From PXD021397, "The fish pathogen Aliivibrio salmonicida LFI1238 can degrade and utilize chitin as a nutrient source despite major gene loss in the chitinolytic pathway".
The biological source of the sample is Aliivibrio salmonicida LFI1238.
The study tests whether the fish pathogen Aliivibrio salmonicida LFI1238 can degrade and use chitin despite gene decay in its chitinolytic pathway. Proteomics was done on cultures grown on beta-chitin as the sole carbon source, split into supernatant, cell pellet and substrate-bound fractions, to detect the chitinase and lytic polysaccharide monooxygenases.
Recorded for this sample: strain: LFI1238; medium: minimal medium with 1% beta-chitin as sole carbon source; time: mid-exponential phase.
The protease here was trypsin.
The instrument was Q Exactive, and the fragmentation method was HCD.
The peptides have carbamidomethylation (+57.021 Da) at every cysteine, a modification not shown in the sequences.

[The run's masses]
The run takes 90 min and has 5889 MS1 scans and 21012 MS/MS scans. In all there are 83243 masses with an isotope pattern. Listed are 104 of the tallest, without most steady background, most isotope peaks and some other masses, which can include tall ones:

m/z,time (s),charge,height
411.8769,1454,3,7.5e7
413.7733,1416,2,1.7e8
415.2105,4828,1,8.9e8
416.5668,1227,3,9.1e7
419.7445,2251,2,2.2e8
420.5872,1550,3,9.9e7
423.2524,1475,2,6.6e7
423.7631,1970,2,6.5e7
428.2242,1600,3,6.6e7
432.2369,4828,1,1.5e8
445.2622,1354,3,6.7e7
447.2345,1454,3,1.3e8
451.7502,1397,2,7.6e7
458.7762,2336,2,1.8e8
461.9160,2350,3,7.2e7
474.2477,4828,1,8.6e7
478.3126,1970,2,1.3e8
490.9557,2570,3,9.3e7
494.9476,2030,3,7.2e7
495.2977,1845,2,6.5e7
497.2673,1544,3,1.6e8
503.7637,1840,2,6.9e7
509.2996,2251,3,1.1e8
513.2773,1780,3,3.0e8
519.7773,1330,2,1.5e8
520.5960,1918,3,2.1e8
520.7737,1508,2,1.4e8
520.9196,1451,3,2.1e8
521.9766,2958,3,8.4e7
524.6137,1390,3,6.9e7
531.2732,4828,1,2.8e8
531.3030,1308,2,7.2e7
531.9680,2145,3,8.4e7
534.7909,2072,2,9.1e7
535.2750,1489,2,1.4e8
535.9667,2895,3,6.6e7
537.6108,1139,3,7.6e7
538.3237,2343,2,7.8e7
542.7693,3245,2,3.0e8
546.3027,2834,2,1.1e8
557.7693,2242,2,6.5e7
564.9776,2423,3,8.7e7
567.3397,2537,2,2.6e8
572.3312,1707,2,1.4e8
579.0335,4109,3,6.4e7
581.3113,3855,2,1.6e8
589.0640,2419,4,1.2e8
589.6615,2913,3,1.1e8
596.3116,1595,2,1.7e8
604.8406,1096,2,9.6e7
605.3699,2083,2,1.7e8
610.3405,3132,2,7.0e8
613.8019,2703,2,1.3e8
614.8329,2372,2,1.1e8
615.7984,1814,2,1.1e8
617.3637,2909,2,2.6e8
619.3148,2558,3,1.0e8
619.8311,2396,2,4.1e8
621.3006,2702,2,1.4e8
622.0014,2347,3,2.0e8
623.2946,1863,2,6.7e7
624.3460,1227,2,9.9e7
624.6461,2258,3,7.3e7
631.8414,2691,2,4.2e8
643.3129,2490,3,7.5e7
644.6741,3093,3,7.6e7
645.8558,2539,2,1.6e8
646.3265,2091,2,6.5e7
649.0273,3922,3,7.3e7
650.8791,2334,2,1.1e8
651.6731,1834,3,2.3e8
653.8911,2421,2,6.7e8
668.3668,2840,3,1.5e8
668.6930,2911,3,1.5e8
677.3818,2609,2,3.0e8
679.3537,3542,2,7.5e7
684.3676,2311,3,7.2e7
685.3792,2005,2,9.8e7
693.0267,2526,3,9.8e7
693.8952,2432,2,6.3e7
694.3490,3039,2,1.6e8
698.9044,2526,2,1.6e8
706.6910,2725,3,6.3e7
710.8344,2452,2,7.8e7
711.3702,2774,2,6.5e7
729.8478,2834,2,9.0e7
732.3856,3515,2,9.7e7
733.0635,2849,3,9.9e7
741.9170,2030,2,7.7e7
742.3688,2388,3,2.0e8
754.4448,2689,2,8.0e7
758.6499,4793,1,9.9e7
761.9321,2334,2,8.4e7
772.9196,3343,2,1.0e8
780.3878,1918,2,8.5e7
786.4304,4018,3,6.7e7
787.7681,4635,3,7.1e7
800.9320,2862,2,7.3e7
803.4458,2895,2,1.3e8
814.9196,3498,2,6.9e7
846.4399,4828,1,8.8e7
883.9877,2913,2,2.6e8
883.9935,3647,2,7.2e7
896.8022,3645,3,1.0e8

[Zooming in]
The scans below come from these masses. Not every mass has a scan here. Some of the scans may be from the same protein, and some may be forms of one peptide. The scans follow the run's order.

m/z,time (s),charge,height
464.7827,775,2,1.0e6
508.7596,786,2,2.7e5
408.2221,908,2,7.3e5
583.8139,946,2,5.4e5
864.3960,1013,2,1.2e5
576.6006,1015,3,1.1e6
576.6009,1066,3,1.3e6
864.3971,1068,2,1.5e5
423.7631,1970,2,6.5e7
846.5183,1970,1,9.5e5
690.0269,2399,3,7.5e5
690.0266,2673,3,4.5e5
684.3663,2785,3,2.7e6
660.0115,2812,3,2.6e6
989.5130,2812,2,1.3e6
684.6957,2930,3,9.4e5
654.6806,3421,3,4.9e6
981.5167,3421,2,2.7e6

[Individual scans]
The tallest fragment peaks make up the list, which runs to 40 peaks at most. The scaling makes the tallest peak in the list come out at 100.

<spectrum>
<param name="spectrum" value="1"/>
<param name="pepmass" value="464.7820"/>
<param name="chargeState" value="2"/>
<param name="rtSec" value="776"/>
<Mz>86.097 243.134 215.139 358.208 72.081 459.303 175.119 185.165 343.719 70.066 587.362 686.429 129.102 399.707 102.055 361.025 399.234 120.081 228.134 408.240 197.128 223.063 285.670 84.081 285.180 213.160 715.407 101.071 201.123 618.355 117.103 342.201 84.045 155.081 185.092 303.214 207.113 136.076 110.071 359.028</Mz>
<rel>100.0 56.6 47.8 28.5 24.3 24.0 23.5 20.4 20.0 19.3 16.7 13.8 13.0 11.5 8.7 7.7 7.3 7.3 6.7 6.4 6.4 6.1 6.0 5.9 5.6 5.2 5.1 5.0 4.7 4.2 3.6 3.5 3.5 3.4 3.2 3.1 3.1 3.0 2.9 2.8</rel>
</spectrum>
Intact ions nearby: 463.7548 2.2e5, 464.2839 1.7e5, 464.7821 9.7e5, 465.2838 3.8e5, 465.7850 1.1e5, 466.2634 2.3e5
Fragment assignments: 175.119 = y1+, 303.214 = y2+, 459.303 = y4+, 587.362 = y5+, 686.429 = y6+, 343.719 = y6++, 408.240 = y7++, 243.134 = b2+, 342.201 = b3+, 285.670 = y5-NH3++, 399.234 = y7-H2O++, 215.139 = a2+, 228.134 = internal VQ, 72.081 = imm V, 84.045 = imm E-H2O, 84.081 = imm K-NH3, 86.097 = imm L/I, 101.071 = imm Q, 102.055 = imm E
Assignment: LEVQGVKR
Match confidence: 99%

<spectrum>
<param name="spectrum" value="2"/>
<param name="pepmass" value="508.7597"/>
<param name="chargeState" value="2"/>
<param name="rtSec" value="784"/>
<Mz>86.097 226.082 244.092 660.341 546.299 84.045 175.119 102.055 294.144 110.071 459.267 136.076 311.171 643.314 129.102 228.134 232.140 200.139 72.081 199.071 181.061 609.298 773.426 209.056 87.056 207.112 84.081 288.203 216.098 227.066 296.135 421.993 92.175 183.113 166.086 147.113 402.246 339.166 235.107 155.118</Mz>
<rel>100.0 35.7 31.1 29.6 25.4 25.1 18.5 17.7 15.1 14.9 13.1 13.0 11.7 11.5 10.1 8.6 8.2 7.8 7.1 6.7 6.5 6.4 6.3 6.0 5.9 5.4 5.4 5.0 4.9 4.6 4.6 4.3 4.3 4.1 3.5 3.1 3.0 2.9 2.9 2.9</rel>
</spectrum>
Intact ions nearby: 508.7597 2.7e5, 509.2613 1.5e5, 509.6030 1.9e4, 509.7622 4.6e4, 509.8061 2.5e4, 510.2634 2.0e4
Fragment assignments: 175.119 = y1+, 288.203 = y2+, 402.246 = y3+, 459.267 = y4+, 546.299 = y5+, 660.341 = y6+, 773.426 = y7+, 244.092 = b2+, 643.314 = y6-NH3+, 226.082 = b2-H2O+, 227.066 = b2-NH3+, 339.166 = b3-H2O+, 102.055 = a1+, 216.098 = a2+, 200.139 = internal NI-CO, 228.134 = internal NI, 84.045 = imm E-H2O, 86.097 = imm L/I, 87.056 = imm N
Assignment: ENINSGNIR
Match confidence: 99%

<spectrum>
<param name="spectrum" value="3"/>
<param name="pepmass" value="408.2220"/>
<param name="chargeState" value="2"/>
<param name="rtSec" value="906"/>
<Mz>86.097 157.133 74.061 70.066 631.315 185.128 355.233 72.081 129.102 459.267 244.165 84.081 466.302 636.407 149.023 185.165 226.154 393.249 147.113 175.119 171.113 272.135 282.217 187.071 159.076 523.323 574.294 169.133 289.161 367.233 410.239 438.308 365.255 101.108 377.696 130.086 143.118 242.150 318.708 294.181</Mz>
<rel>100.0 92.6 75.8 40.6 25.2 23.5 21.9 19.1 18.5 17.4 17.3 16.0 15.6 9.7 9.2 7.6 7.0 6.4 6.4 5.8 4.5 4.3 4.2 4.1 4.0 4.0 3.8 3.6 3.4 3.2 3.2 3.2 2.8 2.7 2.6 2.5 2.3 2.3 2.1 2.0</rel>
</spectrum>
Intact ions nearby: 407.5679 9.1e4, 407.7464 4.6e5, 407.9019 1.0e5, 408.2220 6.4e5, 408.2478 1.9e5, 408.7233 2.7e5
Fragment assignments: 175.119 = y1+, 289.161 = y2+, 459.267 = y4+, 574.294 = y5+, 631.315 = y6+, 185.128 = b2+, 242.150 = b3+, 272.135 = y2-NH3+, 157.133 = a2+, 143.118 = internal LG-CO, 171.113 = internal LG, 86.097 = imm L/I
Assignment: ALGDGINR
Match confidence: 99%

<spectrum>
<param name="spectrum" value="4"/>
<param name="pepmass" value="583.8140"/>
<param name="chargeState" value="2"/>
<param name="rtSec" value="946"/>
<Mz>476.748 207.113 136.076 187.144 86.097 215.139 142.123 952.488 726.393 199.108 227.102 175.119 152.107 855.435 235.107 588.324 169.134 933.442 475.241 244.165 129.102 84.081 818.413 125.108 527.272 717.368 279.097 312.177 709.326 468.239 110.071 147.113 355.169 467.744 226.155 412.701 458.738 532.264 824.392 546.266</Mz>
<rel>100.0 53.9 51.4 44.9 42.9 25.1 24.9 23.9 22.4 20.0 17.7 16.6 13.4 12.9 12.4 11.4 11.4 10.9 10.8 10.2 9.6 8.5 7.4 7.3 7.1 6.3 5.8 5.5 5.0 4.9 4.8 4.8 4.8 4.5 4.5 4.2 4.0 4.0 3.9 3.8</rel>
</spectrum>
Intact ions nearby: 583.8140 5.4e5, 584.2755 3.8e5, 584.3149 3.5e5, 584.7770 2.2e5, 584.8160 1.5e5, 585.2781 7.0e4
Fragment assignments: 147.113 = y1+, 244.165 = y2+, 726.393 = y5+, 855.435 = y6+, 952.488 = y7+, 476.748 = y7++, 527.272 = y8++, 215.139 = b2+, 129.102 = y1-H2O+, 226.155 = y2-H2O+, 467.744 = y7-H2O++, 468.239 = y7-NH3++, 187.144 = a2+, 199.108 = internal TP, 227.102 = internal PE, 546.266 = internal PEYR, 709.326 = internal PEYRY, 84.081 = imm K-NH3, 86.097 = imm L/I, 136.076 = imm Y
Assignment: LTPEYRYPK
Match confidence: 99%
Likely co-fragmented peptide: AYDTEIYHR, charge 2, m/z 584.28; its peaks: 175.119 = y1+, 235.107 = b2+, 312.177 = y2+, 475.241 = y3+, 588.324 = y4+, 717.368 = y5+, 818.413 = y6+, 933.442 = y7+

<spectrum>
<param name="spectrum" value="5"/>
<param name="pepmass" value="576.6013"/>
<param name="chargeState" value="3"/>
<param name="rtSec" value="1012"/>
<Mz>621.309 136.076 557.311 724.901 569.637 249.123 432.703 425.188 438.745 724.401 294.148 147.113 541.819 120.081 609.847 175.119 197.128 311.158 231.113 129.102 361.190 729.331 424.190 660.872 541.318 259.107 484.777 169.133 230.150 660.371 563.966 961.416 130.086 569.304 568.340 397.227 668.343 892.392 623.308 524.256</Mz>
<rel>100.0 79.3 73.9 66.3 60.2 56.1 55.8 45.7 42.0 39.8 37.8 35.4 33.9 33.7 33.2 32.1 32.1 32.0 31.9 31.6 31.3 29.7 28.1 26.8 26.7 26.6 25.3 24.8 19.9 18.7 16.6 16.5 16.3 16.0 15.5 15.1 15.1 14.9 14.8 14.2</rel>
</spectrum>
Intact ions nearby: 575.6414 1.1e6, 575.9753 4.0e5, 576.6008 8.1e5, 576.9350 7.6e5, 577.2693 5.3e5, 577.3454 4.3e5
Fragment assignments: 147.113 = y1+, 294.148 = y2+, 425.188 = y3+, 524.256 = y4+, 621.309 = y5+, 311.158 = y5++, 729.331 = b6+, 892.392 = b7+, 129.102 = y1-H2O+, 130.086 = y1-NH3+, 230.150 = y2-CH4SO+, 361.190 = y3-CH4SO+, 557.311 = y5-CH4SO+, 961.416 = b8-H2O+, 136.076 = imm Y
Assignment: ISYHNNYSQPVMM[Oxidation]K
Match confidence: 95%

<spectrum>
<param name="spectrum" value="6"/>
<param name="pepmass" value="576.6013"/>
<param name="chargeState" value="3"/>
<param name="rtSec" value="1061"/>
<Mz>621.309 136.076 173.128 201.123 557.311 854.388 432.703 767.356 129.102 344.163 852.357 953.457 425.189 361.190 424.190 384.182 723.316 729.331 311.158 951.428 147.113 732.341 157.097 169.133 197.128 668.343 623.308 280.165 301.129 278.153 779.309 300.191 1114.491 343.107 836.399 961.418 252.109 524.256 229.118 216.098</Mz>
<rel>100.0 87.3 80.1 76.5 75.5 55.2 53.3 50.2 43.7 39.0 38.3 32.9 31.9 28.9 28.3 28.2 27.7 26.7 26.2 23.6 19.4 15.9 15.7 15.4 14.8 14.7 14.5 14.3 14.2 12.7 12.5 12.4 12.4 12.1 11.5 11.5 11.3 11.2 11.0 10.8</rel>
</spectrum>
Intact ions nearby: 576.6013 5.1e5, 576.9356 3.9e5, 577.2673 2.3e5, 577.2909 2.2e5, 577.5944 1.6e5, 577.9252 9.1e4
The same precursor as scan 5. A modification may sit on another residue here, which would move the fragments between the two sites. Recurring here: that scan's b6+, y1+, y3+, y4+, y5+ and y5++.
Fragment assignments: 147.113 = y1+, 278.153 = y2+, 425.189 = y3+, 524.256 = y4+, 621.309 = y5+, 311.158 = y5++, 836.399 = y7+, 201.123 = b2+, 729.331 = b6+, 129.102 = y1-H2O+, 361.190 = y3-CH4SO+, 557.311 = y5-CH4SO+, 732.341 = y6-NH3+, 961.418 = b8-H2O+, 173.128 = a2+, 169.133 = internal PV-CO, 197.128 = internal PV, 216.098 = internal SQ, 252.109 = internal HN, 301.129 = internal YH, 344.163 = internal PVM[Oxidation], 136.076 = imm Y
Assignment: ISYHNNYSQPVM[Oxidation]MK
Match confidence: 90%
Runners-up: ISYHNNYSQPVMM[Oxidation]K [5%]

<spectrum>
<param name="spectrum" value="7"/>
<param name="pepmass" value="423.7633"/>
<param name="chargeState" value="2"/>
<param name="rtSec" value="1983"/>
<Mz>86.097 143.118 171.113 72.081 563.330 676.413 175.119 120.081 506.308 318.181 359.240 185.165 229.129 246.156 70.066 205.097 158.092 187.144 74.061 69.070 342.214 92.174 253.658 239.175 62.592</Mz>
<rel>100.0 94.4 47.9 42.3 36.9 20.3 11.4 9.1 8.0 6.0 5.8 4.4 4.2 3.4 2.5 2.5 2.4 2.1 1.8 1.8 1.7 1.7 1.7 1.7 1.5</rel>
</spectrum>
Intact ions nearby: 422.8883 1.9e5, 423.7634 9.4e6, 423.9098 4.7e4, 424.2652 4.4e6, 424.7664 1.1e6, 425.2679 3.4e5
Fragment assignments: 175.119 = y1+, 246.156 = y2+, 359.240 = y3+, 506.308 = y4+, 253.658 = y4++, 563.330 = y5+, 676.413 = y6+, 171.113 = b2+, 158.092 = y1-NH3+, 229.129 = y2-NH3+, 342.214 = y3-NH3+, 143.118 = a2+, 205.097 = internal GF, 318.181 = internal IGF, 72.081 = imm V, 86.097 = imm L/I, 120.081 = imm F
Assignment: AVIGFLAR
Match confidence: 99%

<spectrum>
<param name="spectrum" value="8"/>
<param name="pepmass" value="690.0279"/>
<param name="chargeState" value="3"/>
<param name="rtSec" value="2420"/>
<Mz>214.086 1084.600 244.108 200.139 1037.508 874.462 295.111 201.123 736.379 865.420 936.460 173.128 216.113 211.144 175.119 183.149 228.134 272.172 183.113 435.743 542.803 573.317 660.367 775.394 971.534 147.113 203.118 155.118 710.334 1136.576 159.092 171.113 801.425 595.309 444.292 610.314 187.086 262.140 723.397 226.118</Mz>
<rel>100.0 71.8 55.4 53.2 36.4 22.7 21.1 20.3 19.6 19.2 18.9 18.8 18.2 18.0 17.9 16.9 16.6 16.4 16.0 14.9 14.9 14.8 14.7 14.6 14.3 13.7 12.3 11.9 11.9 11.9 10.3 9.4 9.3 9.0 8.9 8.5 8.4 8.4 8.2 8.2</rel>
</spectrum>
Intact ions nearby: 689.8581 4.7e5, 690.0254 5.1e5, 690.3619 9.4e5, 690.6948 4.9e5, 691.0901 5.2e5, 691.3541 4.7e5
Fragment assignments: 147.113 = y1+, 262.140 = y2+, 595.309 = y5+, 710.334 = y6+, 228.134 = b2+, 775.394 = b7+, 200.139 = a2+
Assignment: NITVTVM[Oxidation]DLNKLN[Deamidated]GYLDK
Match confidence: 70%

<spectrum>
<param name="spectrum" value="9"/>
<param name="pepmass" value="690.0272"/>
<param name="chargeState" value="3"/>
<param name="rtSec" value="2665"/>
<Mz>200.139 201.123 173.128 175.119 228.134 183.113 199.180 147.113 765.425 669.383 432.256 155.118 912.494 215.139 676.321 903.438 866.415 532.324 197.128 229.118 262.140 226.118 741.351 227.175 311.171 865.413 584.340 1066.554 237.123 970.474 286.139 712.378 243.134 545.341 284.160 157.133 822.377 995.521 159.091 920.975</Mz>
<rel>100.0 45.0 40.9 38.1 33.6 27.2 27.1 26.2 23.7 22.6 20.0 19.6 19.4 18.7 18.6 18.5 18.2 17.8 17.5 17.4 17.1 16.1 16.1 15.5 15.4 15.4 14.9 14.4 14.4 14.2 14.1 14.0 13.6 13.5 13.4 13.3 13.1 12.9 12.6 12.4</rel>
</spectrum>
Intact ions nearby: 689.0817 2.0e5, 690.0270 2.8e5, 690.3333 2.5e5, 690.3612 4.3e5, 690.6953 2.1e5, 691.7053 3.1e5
Fragment assignments: 147.113 = y1+, 262.140 = y2+, 920.975 = y16++, 228.134 = b2+, 311.171 = b3-H2O+, 200.139 = a2+, 286.139 = internal LN[Deamidated]G
Assignment: NITVTVM[Oxidation]DLNKLN[Deamidated]GYLDK
Match confidence: 25%
Runners-up: NITVTVM[Oxidation]DLN[Deamidated]KLNGYLDK [5%]

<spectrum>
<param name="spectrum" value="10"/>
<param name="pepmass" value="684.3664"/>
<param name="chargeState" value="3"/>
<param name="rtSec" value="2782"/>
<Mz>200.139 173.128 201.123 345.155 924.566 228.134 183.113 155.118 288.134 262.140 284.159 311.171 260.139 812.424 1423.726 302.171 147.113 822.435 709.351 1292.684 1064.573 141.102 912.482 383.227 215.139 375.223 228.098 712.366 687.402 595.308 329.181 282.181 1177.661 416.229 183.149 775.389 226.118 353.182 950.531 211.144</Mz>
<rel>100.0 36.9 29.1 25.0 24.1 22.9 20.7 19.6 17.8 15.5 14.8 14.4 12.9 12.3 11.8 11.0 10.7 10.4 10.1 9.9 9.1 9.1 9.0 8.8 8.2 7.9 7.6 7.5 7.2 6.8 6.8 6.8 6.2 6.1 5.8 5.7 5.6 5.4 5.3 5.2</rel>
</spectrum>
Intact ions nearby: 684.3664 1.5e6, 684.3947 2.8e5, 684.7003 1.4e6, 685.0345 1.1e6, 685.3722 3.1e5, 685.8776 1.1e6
Fragment assignments: 147.113 = y1+, 262.140 = y2+, 375.223 = y3+, 595.308 = y5+, 709.351 = y6+, 822.435 = y7+, 950.531 = y8+, 1064.573 = y9+, 1177.661 = y10+, 1292.684 = y11+, 1423.726 = y12+, 712.366 = y12++, 812.424 = y14++, 912.482 = y16++, 228.134 = b2+, 329.181 = b3+, 311.171 = b3-H2O+, 200.139 = a2+, 173.128 = internal TV-CO, 183.113 = internal TV-H2O, 201.123 = internal TV, 215.139 = internal IT, 284.159 = internal TVT-H2O, 302.171 = internal TVT
Assignment: NITVTVMDLNKLNGYLDK
Match confidence: 99%

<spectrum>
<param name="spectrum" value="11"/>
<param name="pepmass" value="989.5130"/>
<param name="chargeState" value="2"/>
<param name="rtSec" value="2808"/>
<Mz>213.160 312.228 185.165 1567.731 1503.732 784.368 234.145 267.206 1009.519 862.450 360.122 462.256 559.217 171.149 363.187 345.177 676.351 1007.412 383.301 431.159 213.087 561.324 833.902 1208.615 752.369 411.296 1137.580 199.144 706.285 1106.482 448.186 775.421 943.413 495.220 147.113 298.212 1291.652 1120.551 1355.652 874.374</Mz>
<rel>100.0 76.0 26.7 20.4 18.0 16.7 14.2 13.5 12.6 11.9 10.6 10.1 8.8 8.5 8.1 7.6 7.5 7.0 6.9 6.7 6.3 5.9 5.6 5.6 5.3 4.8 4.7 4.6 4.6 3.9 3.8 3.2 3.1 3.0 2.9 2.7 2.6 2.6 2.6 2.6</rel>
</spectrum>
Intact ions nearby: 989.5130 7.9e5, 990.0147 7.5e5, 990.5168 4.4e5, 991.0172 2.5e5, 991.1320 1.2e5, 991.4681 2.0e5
Fragment assignments: 147.113 = y1+, 234.145 = y2+, 363.187 = y3+, 462.256 = y4+, 561.324 = y5+, 676.351 = y6+, 775.421 = y7+, 862.450 = y8+, 1009.519 = y9+, 1137.580 = y10+, 1208.615 = y11+, 1355.652 = y12+, 1567.731 = y14+, 784.368 = y14++, 833.902 = y15++, 213.160 = b2+, 312.228 = b3+, 411.296 = b4+, 345.177 = y3-H2O+, 1120.551 = y10-NH3+, 1291.652 = y12-CH4SO+, 1503.732 = y14-CH4SO+, 752.369 = y14-CH4SO++, 185.165 = a2+, 383.301 = a4+, 171.149 = internal VV-CO, 199.144 = internal VV, 213.087 = internal PD, 360.122 = internal PDM[Oxidation], 431.159 = internal PDM[Oxidation]A, 559.217 = internal PDM[Oxidation]AQ, 706.285 = internal PDM[Oxidation]AQF
Assignment: VLVVPDM[Oxidation]AQFSVDVVESK
Match confidence: 99%

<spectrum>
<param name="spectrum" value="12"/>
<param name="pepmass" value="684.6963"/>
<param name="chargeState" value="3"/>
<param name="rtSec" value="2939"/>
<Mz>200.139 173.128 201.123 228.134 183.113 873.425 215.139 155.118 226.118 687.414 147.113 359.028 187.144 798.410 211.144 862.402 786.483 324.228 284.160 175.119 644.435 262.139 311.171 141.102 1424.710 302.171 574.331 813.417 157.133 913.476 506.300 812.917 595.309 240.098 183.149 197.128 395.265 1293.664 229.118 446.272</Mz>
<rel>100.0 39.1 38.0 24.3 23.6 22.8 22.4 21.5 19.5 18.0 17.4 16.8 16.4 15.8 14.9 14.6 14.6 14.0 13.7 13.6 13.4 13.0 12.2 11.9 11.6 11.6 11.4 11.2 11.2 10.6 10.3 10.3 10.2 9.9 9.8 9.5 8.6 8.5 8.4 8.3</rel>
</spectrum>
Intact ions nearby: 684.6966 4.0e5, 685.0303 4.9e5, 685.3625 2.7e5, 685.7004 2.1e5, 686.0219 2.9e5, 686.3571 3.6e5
Relative to scan 10, the neutral mass is about 0.99 Da heavier. Recurring here: that scan's b2+, y1+, y2+ and y5+. Moved by the same mass, divided by the ion's charge: scan 10's y11+ to 1293.664, y12+ to 1424.710, y14++ to 812.917.
Fragment assignments: 147.113 = y1+, 262.139 = y2+, 595.309 = y5+, 1293.664 = y11+, 1424.710 = y12+, 812.917 = y14++, 228.134 = b2+, 311.171 = b3-H2O+, 200.139 = a2+, 284.160 = internal TVT-H2O, 302.171 = internal TVT, 813.417 = y14++ iso1
Assignment: NITVTVMDLNKLN[Deamidated]GYLDK
Match confidence: 75%
Runners-up: NITVTVMDLN[Deamidated]KLNGYLDK [10%]

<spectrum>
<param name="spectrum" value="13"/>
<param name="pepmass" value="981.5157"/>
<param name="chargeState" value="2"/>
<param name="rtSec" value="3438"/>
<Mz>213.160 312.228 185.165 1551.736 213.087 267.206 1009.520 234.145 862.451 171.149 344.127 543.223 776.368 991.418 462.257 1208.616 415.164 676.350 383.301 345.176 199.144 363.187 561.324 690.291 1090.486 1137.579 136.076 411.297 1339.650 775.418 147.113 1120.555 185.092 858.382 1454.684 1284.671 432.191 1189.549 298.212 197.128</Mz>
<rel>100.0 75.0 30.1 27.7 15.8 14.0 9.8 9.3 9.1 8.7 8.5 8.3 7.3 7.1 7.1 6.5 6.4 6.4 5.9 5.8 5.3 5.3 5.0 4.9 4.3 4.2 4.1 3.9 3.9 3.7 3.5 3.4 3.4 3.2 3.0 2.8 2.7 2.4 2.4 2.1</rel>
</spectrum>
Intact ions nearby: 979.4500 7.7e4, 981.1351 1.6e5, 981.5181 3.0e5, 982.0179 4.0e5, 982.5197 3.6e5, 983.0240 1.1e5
Relative to scan 11, the neutral mass is about 15.99 Da lighter. The peaks in common include scan 11's y4+, y5+, y6+, y7+, y8+, y9+, y10+ and y11+. Moved by the same mass, divided by the ion's charge: scan 11's y12+ to 1339.650, y14+ to 1551.736, y14++ to 776.368.
Fragment assignments: 147.113 = y1+, 234.145 = y2+, 363.187 = y3+, 462.257 = y4+, 561.324 = y5+, 676.350 = y6+, 775.418 = y7+, 862.451 = y8+, 1009.520 = y9+, 1137.579 = y10+, 1208.616 = y11+, 1339.650 = y12+, 1454.684 = y13+, 1551.736 = y14+, 776.368 = y14++, 213.160 = b2+, 312.228 = b3+, 411.297 = b4+, 345.176 = y3-H2O+, 1120.555 = y10-NH3+, 185.165 = a2+, 383.301 = a4+, 171.149 = internal VV-CO, 185.092 = internal PD-CO, 197.128 = internal VP, 199.144 = internal VV, 213.087 = internal PD, 344.127 = internal PDM, 415.164 = internal PDMA, 543.223 = internal PDMAQ, 690.291 = internal PDMAQF
Assignment: VLVVPDMAQFSVDVVESK
Match confidence: 99%

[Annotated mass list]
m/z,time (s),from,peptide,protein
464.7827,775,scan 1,LEVQGVKR,Exported protein (B6EKP9)
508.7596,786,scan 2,ENINSGNIR,Exported protein (B6EKP9)
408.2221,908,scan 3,ALGDGINR,Exported protein (B6EKP9)
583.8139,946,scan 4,LTPEYRYPK,Exported protein (B6EKP9)
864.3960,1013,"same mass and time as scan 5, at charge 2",ISYHNNYSQPVMM[Oxidation]K,Exported protein (B6EKP9)
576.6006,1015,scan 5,ISYHNNYSQPVMM[Oxidation]K,Exported protein (B6EKP9)
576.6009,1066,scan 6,ISYHNNYSQPVM[Oxidation]MK (site uncertain),Exported protein (B6EKP9)
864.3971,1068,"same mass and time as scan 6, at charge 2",ISYHNNYSQPVM[Oxidation]MK (site uncertain),Exported protein (B6EKP9)
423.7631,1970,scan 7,AVIGFLAR,Exported protein (B6EKP9)
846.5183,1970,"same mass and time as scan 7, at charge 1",AVIGFLAR,Exported protein (B6EKP9)
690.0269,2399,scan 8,NITVTVM[Oxidation]DLNKLN[Deamidated]GYLDK (uncertain),"Exported protein (B6EKP9), if the peptide is right"
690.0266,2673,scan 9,NITVTVM[Oxidation]DLNKLN[Deamidated]GYLDK (only a guess),"Exported protein (B6EKP9), if the peptide is right"
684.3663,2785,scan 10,NITVTVMDLNKLNGYLDK,Exported protein (B6EKP9)
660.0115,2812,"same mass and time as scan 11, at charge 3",VLVVPDM[Oxidation]AQFSVDVVESK,Exported protein (B6EKP9)
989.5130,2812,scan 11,VLVVPDM[Oxidation]AQFSVDVVESK,Exported protein (B6EKP9)
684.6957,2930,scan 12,NITVTVMDLNKLN[Deamidated]GYLDK (site uncertain),Exported protein (B6EKP9)
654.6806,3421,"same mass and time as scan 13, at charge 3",VLVVPDMAQFSVDVVESK,Exported protein (B6EKP9)
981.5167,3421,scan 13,VLVVPDMAQFSVDVVESK,Exported protein (B6EKP9)

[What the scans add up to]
- Scans 1, 2, 3, 4, 5, 6, 7, 10, 11, 12 and 13: 8 peptides of Exported protein (VSAL_I2545, B6EKP9). These scans cover residues 36-53, 66-99, 113-138 and 185-198 of its 231 residues. Scans 8 and 9 may belong here too.